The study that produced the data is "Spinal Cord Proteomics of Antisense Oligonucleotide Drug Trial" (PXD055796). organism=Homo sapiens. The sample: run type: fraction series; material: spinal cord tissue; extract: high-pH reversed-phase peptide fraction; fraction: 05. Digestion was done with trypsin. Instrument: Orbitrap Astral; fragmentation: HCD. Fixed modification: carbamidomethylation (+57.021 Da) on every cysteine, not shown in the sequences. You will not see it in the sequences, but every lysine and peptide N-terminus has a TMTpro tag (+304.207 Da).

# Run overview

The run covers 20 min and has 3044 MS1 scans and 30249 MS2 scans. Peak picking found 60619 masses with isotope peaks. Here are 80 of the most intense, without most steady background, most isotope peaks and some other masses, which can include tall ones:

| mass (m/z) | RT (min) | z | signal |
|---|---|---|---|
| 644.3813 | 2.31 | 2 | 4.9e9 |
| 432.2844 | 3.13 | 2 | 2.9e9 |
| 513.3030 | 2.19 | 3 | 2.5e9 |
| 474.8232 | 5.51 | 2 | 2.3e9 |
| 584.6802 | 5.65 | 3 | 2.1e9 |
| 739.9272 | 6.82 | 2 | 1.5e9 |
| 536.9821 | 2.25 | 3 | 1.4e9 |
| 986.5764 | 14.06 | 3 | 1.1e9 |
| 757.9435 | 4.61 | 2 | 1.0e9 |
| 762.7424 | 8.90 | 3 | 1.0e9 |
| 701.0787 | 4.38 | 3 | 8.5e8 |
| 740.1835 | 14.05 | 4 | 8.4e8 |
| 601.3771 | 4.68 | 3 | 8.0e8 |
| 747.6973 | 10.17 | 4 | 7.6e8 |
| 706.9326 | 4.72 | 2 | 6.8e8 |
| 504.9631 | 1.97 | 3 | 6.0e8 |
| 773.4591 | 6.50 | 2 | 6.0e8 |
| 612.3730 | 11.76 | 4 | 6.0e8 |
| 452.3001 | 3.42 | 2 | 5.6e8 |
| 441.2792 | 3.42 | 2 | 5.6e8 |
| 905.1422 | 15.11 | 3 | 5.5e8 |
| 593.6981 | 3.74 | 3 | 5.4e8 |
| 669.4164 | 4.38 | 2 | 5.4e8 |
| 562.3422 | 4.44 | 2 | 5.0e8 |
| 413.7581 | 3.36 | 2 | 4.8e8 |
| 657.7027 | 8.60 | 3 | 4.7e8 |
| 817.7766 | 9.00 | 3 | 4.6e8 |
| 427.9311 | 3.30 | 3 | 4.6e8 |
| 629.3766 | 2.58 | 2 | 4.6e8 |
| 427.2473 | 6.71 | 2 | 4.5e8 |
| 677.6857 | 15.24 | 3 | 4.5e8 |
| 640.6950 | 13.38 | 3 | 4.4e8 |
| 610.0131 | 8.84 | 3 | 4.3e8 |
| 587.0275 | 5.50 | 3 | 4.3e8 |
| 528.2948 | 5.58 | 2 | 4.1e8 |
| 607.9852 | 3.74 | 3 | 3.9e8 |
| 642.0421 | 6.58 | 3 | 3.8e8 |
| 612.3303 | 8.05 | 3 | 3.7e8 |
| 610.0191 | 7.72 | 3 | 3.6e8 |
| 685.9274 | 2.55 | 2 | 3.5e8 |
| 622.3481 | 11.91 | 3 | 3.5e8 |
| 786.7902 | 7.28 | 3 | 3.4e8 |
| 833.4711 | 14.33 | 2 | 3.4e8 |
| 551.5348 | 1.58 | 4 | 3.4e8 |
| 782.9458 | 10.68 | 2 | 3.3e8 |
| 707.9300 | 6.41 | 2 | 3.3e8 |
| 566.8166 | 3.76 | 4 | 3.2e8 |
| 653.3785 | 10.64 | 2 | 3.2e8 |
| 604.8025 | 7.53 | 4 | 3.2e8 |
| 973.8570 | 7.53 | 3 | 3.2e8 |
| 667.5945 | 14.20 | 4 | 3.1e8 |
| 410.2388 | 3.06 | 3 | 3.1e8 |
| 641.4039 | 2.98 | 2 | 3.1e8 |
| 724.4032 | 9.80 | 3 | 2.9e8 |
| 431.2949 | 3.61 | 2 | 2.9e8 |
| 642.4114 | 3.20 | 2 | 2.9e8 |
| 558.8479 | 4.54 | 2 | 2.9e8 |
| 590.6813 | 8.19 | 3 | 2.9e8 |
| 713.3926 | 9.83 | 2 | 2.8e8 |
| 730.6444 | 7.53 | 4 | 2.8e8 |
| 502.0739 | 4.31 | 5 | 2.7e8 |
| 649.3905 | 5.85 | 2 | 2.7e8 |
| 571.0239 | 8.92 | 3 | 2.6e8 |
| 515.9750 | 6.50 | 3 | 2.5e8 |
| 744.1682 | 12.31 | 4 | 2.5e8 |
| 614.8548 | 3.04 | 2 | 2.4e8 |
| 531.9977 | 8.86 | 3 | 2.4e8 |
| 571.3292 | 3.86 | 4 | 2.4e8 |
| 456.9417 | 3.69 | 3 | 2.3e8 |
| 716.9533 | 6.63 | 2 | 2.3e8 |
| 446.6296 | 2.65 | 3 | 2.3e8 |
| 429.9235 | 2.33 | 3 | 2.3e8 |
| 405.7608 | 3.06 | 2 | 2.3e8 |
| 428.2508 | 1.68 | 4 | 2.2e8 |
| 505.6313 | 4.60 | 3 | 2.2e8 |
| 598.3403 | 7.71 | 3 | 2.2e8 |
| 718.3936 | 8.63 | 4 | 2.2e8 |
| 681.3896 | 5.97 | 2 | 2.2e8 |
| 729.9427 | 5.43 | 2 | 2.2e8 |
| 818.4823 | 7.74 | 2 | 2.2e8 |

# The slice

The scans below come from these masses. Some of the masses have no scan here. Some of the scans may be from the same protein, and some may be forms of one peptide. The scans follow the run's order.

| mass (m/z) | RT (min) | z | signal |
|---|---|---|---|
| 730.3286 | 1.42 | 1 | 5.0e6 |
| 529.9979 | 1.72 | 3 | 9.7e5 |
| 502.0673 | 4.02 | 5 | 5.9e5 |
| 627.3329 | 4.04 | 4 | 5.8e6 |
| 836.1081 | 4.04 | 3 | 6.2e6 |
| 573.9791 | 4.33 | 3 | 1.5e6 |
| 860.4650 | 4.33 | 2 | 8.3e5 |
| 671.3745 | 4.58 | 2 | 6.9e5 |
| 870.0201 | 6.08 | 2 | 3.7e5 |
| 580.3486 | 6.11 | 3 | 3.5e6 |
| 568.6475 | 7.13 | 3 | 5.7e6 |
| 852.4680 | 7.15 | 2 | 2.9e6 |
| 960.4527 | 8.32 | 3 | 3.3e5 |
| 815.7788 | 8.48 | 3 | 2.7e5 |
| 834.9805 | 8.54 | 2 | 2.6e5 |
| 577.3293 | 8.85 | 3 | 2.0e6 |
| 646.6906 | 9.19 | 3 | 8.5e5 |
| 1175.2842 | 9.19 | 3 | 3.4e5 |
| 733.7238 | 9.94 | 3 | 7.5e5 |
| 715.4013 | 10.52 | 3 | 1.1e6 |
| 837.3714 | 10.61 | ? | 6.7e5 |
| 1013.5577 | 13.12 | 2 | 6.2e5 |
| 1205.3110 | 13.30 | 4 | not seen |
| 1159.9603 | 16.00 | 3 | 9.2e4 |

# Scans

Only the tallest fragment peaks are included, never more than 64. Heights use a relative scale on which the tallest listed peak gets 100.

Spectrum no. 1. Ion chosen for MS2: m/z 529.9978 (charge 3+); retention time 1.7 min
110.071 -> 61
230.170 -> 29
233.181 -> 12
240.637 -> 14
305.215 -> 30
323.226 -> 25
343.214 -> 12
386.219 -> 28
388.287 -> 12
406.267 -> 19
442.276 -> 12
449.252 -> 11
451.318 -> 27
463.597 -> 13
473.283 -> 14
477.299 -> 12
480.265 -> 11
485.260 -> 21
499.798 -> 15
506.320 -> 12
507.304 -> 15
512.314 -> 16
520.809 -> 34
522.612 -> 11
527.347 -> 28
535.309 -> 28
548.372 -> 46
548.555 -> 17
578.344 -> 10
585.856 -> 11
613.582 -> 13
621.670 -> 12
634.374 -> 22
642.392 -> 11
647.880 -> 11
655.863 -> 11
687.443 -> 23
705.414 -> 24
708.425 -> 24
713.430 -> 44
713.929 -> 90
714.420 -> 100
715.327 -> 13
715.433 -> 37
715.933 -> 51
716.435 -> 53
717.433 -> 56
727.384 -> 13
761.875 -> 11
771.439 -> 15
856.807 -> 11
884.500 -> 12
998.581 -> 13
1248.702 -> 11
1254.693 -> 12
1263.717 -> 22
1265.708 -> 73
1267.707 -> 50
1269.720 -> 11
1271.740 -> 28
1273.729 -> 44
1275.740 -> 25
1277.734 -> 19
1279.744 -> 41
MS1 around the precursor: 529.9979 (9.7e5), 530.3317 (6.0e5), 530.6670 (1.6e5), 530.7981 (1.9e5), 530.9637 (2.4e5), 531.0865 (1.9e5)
Ion assignments: y1 451.32; y2 548.37; y6 2+ 527.35; b1 406.27; b2 535.31; b3 634.37; b4 771.44; b4 2+ 386.22; b5 884.50; b6 2+ 520.81; y3-NH3 687.44; a2 507.30; int(VHIR) 506.32; imm. H 110.07; intact tag 305.22
Top candidate: TEVHIRPK [confident, 99%]

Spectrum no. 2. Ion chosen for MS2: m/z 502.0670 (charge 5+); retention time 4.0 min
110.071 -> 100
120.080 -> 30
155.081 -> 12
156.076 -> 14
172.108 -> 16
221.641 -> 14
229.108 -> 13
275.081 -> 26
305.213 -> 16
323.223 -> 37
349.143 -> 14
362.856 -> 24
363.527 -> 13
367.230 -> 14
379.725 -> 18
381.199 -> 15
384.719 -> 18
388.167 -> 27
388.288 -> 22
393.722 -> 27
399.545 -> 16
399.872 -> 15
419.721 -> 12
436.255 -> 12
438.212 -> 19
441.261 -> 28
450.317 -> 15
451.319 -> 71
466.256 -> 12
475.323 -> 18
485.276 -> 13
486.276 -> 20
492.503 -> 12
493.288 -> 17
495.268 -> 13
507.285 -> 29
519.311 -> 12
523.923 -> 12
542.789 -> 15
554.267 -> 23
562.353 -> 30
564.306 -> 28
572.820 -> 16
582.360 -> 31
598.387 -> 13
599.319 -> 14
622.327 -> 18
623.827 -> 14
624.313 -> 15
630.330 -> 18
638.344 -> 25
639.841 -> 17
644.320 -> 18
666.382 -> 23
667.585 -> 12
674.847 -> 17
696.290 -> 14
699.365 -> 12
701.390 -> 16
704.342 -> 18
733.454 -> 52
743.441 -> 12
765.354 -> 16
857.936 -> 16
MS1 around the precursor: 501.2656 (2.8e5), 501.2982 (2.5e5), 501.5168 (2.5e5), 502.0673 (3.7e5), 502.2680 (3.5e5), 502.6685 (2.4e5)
Ion assignments: y1 451.32; y4 733.45; y4 2+ 367.23; b2 475.32; b3 562.35; b5 2+ 393.72; b7 2+ 507.29; b8 2+ 564.31; b9 2+ 644.32; y6-NH3 2+ 495.27; b5-H2O 2+ 384.72; b6-H2O 2+ 441.26; int(NCL) 388.17; imm. H 110.07; intact tag 305.21
Top candidate: AVSHSLNNCVNCLPGQK [confident, 99%]

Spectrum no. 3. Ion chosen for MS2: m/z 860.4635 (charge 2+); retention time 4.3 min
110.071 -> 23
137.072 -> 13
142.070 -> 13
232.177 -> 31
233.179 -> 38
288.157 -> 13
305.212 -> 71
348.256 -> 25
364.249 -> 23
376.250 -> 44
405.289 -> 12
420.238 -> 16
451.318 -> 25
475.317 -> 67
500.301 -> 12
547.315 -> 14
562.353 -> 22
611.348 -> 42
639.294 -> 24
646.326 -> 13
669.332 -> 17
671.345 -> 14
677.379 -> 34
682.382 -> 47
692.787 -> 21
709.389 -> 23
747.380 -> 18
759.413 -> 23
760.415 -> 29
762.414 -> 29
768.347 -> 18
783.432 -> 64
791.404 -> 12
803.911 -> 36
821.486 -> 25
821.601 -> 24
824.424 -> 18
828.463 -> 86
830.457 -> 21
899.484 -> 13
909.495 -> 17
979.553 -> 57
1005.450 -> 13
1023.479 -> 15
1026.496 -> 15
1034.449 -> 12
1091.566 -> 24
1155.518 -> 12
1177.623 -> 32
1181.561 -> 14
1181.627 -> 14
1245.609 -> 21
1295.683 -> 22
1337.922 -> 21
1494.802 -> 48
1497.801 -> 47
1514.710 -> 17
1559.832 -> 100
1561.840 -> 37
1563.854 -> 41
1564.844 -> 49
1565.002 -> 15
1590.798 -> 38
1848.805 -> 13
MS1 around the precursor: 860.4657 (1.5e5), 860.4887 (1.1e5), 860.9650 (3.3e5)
Ion assignments: y1 451.32; y2 611.35; y3 682.38; y4 783.43; y8 1245.61; b1 376.25; b2 475.32; b3 562.35; b4 677.38; y6-CH4SO 979.55; b5-CH4SO 760.42; b8-H2O 1091.57; a1 348.26; p-CH4SO 2+ 828.46; intact tag 305.21
Top candidate: AVSDM(ox)LTACK [confident, 99%]

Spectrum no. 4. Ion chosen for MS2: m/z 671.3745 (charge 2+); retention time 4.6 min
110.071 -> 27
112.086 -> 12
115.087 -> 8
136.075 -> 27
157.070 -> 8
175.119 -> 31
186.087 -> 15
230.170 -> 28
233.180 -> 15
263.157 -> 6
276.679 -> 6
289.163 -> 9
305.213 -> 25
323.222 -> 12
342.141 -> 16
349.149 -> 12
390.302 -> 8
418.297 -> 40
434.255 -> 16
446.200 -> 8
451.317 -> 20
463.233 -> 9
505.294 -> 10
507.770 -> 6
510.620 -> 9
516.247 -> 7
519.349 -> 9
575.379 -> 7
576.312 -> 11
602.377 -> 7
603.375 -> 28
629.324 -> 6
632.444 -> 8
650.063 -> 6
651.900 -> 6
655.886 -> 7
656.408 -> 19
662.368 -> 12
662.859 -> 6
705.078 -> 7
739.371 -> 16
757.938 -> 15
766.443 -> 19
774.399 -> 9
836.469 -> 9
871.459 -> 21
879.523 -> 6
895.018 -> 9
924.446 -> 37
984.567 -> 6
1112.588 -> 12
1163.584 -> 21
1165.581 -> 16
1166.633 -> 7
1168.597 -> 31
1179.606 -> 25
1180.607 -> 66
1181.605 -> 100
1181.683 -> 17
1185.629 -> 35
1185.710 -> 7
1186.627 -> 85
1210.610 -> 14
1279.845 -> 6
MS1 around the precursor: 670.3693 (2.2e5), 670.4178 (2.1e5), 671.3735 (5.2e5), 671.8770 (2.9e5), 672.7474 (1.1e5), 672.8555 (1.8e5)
Ion assignments: y1 175.12; y2 289.16; y4 463.23; y5 576.31; y6 739.37; y8 924.45; b1 418.30; b3 603.38; b4 766.44; b5 879.52; y4-NH3 446.20; a1 390.30; a3 575.38; p-H2O 2+ 662.37; p-NH3 2+ 662.86; int(GQY) 349.15; imm. R-NH3 112.09; imm. Y 136.08; intact tag 305.21
Top candidate: IGQYLSSNR [confident, 99%]

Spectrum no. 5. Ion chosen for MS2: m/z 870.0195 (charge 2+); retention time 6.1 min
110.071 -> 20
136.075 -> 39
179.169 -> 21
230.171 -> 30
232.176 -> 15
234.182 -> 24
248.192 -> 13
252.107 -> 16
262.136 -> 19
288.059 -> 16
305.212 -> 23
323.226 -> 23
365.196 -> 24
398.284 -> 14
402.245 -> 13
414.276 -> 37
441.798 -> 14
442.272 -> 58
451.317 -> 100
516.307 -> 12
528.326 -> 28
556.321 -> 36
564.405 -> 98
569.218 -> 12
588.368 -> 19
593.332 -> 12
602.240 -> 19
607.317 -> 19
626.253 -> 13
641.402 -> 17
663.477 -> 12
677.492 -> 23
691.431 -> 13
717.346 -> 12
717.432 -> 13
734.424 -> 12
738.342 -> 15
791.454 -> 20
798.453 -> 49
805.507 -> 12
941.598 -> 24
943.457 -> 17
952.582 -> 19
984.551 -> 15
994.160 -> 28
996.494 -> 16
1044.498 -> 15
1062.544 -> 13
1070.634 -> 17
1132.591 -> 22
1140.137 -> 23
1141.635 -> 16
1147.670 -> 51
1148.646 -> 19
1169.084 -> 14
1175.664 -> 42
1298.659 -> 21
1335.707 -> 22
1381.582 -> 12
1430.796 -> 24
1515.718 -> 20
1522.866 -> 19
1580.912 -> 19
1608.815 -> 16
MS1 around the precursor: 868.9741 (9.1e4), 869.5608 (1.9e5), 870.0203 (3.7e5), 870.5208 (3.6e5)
Ion assignments: y1 451.32; y2 564.41; y3 677.49; y5 941.60; y6 1070.63; b1 442.27; b2 556.32; b4 798.45; b6 1062.54; a1 414.28; a2 528.33; a3 641.40; imm. H 110.07; imm. Y 136.08; intact tag 305.21
Top candidate: HNIETYLIK [confident, 99%]

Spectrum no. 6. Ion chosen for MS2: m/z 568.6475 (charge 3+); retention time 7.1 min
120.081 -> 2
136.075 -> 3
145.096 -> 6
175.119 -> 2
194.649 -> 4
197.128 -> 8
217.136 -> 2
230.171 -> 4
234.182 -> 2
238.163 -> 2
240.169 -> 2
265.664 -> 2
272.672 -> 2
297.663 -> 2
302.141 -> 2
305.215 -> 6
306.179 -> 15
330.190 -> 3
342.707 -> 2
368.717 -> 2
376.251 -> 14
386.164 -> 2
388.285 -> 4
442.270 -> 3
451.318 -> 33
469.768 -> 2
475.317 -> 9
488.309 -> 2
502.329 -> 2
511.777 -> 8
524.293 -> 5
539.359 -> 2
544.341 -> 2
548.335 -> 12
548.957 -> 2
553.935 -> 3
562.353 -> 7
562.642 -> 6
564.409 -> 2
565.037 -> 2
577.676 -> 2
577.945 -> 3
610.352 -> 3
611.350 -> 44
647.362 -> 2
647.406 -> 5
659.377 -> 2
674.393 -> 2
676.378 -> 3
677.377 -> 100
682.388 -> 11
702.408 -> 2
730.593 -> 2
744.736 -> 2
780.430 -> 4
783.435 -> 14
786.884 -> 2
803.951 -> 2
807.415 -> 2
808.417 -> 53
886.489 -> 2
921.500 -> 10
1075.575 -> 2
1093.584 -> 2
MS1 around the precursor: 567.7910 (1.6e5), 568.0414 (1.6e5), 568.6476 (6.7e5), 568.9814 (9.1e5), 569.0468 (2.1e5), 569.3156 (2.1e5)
Against scan 3, this peptide measures about 15.99 Da lighter. Recurring here: scan 3's b1, b2, b3, b4, y1, y2, y3 and y4.
Ion assignments: y1 451.32; y2 611.35; y2 2+ 306.18; y3 682.39; y4 783.44; b1 376.25; b2 475.32; b3 562.35; b4 677.38; b5 808.42; b6 921.50; b8 1093.58; y2-NH3 2+ 297.66; b3-H2O 544.34; b8-H2O 1075.58; p-H2O 3+ 562.64; intact tag 305.22
Top candidate: AVSDMLTACK [confident, 99%]

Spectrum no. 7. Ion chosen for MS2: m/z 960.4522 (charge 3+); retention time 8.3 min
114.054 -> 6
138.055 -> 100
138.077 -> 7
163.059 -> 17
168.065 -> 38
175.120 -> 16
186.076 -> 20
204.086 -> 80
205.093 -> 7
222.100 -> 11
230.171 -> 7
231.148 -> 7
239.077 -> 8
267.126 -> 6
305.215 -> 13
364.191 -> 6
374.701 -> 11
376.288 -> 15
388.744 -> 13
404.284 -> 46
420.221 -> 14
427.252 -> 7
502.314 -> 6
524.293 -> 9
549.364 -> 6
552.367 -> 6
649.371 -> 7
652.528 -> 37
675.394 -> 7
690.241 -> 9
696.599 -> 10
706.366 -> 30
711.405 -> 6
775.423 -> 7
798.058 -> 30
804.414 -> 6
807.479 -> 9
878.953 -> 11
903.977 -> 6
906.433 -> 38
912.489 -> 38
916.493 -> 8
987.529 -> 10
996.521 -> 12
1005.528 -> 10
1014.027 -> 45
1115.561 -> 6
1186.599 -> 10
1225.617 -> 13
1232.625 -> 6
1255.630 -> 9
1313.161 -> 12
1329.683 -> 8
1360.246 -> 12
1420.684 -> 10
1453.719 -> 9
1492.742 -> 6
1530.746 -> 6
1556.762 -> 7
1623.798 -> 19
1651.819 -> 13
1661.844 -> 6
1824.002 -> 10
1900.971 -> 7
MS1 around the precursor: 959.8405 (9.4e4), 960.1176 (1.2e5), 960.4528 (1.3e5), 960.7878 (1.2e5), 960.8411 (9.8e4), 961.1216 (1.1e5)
Ion assignments: y1 175.12; y7 916.49; y8 987.53; y12 1420.68; b1 404.28; b3 649.37; a1 376.29; HexNAc fragment 138.06; HexNAc-2H2O 168.07; HexNAc-H2O 186.08; HexNAc 204.09; Y3 3+ 798.06; Y0 2+ 912.49; Y1 2+ 1014.03; Y2 2+ 1115.56; Y0 1824.00; intact tag 305.22
Top candidate: VMN(HexNAc2Hex4)STAISLQWNR selected as M+1 [probable, 90%]

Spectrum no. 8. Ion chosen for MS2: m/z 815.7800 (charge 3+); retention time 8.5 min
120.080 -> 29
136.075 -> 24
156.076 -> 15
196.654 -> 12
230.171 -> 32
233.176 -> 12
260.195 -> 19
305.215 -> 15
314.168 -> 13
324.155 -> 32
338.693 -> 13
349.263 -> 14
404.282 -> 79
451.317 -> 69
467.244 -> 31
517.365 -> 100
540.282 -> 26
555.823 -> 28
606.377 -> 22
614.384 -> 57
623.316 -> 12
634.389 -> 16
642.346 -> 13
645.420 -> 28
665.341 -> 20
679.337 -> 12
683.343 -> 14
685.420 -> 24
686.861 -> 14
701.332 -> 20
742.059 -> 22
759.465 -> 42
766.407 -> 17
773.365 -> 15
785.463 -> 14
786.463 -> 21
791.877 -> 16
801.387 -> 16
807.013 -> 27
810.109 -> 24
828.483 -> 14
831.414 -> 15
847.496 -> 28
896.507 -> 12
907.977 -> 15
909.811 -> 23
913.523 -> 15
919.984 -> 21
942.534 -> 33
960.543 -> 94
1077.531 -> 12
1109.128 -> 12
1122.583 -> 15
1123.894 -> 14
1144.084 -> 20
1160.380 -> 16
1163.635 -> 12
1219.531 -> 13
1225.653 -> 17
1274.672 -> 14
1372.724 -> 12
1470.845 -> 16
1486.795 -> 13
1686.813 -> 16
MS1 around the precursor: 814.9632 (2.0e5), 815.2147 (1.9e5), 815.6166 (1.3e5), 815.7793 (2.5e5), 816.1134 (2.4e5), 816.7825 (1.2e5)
Ion assignments: y1 451.32; y2 614.38; y3 685.42; y4 786.46; b1 404.28; b2 517.37; b4 645.42; b5 759.47; b7 960.54; y5-H2O 896.51; y8-NH3 1274.67; b6-H2O 828.48; b7-H2O 942.53; p-NH3 3+ 810.11; int(PPE) 324.16; imm. F 120.08; imm. Y 136.08; intact tag 305.22
Top candidate: VLGANSNPPEFTQTAYK [confident, 99%]

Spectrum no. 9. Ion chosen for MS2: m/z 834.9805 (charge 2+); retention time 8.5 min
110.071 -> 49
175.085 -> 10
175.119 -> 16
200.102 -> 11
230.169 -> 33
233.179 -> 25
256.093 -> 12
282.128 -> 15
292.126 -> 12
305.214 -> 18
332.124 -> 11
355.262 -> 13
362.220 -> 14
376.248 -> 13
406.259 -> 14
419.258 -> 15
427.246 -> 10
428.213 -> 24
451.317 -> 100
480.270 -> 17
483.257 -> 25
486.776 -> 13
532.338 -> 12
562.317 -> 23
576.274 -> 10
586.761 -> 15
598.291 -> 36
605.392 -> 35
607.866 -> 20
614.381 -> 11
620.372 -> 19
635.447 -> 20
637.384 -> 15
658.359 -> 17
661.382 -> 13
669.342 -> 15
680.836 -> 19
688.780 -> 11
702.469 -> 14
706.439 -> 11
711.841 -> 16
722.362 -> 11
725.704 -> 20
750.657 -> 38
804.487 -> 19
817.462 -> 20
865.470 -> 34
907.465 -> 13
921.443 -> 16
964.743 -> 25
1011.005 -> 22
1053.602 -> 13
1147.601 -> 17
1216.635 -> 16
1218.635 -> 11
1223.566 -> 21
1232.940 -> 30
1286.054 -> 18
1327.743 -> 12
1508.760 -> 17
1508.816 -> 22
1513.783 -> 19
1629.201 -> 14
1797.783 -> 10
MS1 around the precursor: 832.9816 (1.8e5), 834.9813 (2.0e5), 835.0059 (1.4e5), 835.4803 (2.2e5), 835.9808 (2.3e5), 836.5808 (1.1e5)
Ion assignments: y1 451.32; y3 635.45; b1 419.26; b5 921.44; b7 1147.60; b8 1218.64; intact tag 305.21
Top candidate: NNSDWLLAK [probable, 90%]

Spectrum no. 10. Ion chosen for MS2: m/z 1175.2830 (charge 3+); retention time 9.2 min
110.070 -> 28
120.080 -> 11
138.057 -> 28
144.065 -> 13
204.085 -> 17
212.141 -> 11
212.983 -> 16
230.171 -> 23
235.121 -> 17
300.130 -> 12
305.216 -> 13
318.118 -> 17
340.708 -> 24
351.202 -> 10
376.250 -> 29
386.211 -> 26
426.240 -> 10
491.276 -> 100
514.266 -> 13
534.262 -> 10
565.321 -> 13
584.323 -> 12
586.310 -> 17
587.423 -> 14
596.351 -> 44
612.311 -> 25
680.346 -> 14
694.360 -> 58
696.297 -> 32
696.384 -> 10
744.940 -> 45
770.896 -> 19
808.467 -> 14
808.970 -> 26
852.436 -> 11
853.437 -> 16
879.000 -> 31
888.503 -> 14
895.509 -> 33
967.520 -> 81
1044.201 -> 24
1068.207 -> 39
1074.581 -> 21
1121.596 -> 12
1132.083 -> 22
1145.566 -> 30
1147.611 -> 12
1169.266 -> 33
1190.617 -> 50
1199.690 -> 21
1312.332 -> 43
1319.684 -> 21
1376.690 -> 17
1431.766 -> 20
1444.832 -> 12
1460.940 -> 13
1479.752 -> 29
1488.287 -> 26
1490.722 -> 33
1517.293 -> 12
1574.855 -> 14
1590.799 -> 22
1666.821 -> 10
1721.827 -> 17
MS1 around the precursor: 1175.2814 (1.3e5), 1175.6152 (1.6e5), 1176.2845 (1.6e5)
Ion assignments: y3 386.21; y6 694.36; y8 852.44; y11 1190.62; y12 1319.68; y13 1376.69; y14 1490.72; y24 2+ 1488.29; b1 376.25; b2 491.28; b6 2+ 596.35; b9 2+ 744.94; b10 2+ 808.97; b12 2+ 967.52; y13-NH3 2+ 680.35; y24-NH3 2+ 1479.75; p-NH3 3+ 1169.27; int(PTVQW) 612.31; intact tag 305.22; y8 isotope 853.44
Top candidate: AN(deam)GNPKPTVQWMVNGEPLQSAPPNPNR selected as M+1 [probable, 90%]

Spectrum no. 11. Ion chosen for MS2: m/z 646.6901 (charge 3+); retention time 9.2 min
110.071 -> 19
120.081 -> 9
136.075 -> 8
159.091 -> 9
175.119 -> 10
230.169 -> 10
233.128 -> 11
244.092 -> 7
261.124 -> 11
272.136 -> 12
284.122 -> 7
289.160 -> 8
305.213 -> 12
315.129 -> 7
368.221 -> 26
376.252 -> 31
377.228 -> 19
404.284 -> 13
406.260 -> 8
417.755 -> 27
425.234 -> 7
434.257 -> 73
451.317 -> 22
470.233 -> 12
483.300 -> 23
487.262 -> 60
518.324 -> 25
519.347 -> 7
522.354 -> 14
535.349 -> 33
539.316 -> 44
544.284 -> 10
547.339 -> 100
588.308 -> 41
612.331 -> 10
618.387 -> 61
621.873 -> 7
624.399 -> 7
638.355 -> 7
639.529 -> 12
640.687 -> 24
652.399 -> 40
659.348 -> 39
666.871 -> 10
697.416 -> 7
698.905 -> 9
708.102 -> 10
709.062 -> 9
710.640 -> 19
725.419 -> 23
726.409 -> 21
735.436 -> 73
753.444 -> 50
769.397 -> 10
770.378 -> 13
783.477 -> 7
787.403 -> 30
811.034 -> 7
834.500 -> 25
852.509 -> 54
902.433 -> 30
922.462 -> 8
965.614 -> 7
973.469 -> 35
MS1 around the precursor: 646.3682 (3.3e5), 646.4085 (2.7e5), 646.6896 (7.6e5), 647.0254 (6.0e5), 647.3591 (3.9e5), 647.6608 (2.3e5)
Ion assignments: y1 175.12; y2 289.16; y4 487.26; y5 588.31; y6 659.35; y7 787.40; y8 902.43; y9 973.47; b1 376.25; b2 539.32; b3 652.40; b4 753.44; b5 852.51; y2-NH3 272.14; y4-NH3 470.23; y7-H2O 769.40; y7-NH3 770.38; b4-H2O 735.44; b5-H2O 834.50; a3 624.40; p-H2O 3+ 640.69; int(DQ) 244.09; int(ADQ) 315.13; imm. Y 136.08; intact tag 305.21
Top candidate: AYLTVLADQATPTNR [confident, 99%]

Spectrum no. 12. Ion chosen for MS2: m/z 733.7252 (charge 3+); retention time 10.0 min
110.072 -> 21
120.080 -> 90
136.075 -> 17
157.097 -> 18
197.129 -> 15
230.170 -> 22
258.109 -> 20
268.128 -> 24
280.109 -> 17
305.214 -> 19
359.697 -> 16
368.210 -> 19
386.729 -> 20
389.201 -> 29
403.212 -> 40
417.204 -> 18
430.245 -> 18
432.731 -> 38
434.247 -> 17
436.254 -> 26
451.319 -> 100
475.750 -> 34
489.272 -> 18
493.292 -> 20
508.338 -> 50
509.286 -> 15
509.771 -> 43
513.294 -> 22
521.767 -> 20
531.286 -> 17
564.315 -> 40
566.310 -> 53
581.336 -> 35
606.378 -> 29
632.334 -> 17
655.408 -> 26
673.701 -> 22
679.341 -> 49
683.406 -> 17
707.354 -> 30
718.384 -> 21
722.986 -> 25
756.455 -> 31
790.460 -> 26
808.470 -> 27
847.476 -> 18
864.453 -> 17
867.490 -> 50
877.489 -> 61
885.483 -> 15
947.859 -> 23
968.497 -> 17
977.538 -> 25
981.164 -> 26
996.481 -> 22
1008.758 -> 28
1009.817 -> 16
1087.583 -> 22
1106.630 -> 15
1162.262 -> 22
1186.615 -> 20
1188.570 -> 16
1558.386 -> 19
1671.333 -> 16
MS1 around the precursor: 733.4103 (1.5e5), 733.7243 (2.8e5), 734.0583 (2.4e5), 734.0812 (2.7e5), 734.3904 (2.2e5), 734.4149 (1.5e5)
Ion assignments: y1 451.32; y2 508.34; y3 655.41; y4 756.46; b2 493.29; b3 606.38; b5 808.47; b6 968.50; b8 1186.62; y5-H2O 867.49; y5-H2O 2+ 434.25; b5-H2O 790.46; imm. F 120.08; intact tag 305.21
Top candidate: TSLTTCFAQETFGK [confident, 99%]

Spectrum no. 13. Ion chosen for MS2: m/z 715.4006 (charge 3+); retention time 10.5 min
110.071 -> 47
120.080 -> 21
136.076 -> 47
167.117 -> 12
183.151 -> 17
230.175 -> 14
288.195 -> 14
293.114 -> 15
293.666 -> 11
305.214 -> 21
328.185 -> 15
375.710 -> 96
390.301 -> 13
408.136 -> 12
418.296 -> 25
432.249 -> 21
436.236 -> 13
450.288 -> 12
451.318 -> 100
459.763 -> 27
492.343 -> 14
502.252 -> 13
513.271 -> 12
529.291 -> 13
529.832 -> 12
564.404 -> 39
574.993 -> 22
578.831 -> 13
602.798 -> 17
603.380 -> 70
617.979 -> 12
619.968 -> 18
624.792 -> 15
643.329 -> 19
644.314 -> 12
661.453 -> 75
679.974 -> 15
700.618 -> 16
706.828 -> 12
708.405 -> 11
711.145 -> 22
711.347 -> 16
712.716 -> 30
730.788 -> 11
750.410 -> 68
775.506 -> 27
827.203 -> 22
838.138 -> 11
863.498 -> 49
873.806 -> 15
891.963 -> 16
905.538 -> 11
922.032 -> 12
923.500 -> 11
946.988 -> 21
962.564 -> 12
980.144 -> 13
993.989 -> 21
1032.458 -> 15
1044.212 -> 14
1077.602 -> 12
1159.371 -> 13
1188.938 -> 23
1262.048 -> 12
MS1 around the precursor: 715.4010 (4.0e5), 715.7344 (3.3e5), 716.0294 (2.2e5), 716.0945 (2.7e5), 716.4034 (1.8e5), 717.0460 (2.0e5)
Ion assignments: y1 451.32; y2 564.40; y3 661.45; y4 775.51; b1 418.30; b3 603.38; b4 750.41; b5 863.50; b6 962.56; b7 1077.60; a1 390.30; int(IVD) 328.19; int(DYE) 408.14; imm. Y 136.08; intact tag 305.21
Top candidate: LGQM(ox)IVDYENPLK [confident, 99%]

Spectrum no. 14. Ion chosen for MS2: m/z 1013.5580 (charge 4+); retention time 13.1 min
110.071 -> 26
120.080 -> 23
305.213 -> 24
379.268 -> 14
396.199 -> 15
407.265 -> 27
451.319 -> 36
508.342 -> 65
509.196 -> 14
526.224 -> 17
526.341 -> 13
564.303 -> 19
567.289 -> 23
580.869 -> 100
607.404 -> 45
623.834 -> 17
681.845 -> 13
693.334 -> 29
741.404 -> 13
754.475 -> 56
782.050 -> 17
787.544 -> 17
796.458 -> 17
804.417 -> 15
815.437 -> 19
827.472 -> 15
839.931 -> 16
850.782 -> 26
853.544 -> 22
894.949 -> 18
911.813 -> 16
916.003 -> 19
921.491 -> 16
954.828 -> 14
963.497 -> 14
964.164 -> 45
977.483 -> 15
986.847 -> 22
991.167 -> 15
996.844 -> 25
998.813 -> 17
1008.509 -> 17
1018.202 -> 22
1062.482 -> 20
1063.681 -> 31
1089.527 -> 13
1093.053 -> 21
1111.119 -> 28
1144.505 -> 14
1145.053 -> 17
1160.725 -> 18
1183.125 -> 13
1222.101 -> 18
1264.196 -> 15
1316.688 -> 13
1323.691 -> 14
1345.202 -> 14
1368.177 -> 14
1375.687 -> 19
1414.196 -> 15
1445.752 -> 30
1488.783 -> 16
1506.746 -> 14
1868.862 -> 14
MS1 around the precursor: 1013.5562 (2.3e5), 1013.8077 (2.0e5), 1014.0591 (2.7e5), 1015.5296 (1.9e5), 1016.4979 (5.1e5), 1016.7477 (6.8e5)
Ion assignments: y1 451.32; y2 508.34; y3 607.40; y4 754.48; y5 853.54; y7 1063.68; y8 1160.73; y8 2+ 580.87; b3 564.30; b4 693.33; b10 1375.69; b11 1488.78; b13 2+ 894.95; b14 2+ 1111.12; b16 2+ 1183.13; b21 2+ 1445.75; b21 3+ 964.16; b12-H2O 2+ 804.42; int(PPLV) 407.27; int(PNANE) 526.22; imm. H 110.07; imm. F 120.08; intact tag 305.21
Top candidate: GSDEPPVFLEIHYKGSPNANEPPLVFVGK selected as M+1 [confident, 98%]

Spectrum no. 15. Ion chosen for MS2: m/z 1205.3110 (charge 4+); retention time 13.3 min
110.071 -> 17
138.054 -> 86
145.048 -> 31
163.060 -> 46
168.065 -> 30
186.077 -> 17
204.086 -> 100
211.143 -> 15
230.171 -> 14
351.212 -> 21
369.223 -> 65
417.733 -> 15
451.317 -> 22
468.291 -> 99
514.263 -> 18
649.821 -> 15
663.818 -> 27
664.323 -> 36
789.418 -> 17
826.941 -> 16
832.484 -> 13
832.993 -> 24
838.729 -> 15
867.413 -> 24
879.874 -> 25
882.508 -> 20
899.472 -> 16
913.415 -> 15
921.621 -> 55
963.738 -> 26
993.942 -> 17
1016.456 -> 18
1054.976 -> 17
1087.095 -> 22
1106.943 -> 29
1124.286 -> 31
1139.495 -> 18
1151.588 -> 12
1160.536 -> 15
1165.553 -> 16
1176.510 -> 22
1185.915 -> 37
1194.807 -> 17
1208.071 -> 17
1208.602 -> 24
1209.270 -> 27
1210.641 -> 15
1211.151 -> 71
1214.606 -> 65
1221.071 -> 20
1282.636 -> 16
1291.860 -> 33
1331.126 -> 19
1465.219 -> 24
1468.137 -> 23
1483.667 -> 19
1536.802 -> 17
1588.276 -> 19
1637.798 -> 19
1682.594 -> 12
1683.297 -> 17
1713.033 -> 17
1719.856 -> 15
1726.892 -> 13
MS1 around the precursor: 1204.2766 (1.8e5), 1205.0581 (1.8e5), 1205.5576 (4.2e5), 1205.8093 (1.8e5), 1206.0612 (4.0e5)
Ion assignments: none
Top candidate: no confident match

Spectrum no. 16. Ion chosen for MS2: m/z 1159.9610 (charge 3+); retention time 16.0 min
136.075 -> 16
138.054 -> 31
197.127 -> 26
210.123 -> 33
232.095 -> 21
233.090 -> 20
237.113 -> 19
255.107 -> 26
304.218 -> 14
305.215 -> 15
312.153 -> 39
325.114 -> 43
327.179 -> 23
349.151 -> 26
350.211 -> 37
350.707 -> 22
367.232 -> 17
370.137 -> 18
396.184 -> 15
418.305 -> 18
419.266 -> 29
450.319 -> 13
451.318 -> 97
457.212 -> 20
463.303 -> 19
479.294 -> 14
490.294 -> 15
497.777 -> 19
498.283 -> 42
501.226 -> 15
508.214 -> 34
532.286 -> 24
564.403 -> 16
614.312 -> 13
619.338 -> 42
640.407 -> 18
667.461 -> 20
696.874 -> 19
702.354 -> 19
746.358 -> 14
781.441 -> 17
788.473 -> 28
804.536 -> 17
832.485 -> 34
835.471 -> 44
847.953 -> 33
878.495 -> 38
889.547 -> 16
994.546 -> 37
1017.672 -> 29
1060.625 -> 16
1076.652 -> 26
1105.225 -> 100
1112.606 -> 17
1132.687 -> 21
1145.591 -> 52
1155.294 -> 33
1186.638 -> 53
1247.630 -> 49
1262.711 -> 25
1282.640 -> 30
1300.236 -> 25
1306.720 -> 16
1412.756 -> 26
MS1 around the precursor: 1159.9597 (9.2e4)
Ion assignments: y1 451.32; y2 564.40; y8 1132.69; b2 490.29; b3 619.34; b6 994.55; imm. Y 136.08; intact tag 305.22
Top candidate: NAEVLYSIESGNIGNSFMIDPVLGSIK selected as M+2 [probable, 85%]

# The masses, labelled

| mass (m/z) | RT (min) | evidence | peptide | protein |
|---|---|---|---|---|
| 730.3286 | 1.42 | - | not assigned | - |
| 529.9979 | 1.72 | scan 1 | TEVHIRPK | LAP3 |
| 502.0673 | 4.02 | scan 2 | AVSHSLNNCVNCLPGQK | TLN2 |
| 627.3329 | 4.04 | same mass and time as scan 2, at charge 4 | AVSHSLNNCVNCLPGQK | TLN2 |
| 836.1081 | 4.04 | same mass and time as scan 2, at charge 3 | AVSHSLNNCVNCLPGQK | TLN2 |
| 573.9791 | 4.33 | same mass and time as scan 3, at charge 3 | AVSDM(ox)LTACK | TLN2 |
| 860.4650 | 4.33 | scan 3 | AVSDM(ox)LTACK | TLN2 |
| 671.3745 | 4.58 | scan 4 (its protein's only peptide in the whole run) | IGQYLSSNR | NF1 (rests on one peptide) |
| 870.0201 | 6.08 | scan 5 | HNIETYLIK | ADCY8 |
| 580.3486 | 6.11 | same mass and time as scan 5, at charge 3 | HNIETYLIK | ADCY8 |
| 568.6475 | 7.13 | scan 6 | AVSDMLTACK | TLN2 |
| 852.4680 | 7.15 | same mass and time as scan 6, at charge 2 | AVSDMLTACK | TLN2 |
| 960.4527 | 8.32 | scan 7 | VMN(HexNAc2Hex4)STAISLQWNR selected as M+1 | NFASC |
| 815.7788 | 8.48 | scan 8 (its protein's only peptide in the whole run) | VLGANSNPPEFTQTAYK | FAT1 (rests on one peptide) |
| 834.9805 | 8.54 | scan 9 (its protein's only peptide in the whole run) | NNSDWLLAK | NUDT12 (rests on one peptide) |
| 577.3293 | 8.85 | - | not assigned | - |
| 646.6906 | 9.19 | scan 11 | AYLTVLADQATPTNR | NFASC |
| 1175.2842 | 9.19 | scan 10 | AN(deam)GNPKPTVQWMVNGEPLQSAPPNPNR selected as M+1 | NFASC |
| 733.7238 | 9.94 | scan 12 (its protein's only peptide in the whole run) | TSLTTCFAQETFGK | RAB28 (rests on one peptide) |
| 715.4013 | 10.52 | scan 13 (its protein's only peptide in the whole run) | LGQM(ox)IVDYENPLK | NCKAP1 (rests on one peptide) |
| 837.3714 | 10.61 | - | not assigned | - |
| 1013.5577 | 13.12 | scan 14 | GSDEPPVFLEIHYKGSPNANEPPLVFVGK selected as M+1 | LAP3 |
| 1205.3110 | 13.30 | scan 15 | not assigned | - |
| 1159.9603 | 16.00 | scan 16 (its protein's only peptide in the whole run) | NAEVLYSIESGNIGNSFMIDPVLGSIK selected as M+2 | FAT1 (rests on one peptide) |

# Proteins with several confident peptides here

- Scans 1 and 14: 2 peptides of Cytosol aminopeptidase (LAP3, P28838). These scans cover residues 230-237 and 254-282 of its 519 residues.
- Scans 2, 3 and 6: 2 peptides of Talin-2 (TLN2, Q9Y4G6). These scans cover residues 1193-1209 and 2212-2221 of its 2542 residues.
- Scans 7, 10 and 11: 3 peptides of Neurofascin (NFASC, O94856). These scans cover residues 360-386, 605-619 and 836-848 of its 1347 residues.
- Scans 8 and 16: 2 peptides of Protocadherin Fat 1 (FAT1, Q14517). These scans cover residues 453-469 and 1594-1620 of its 4588 residues.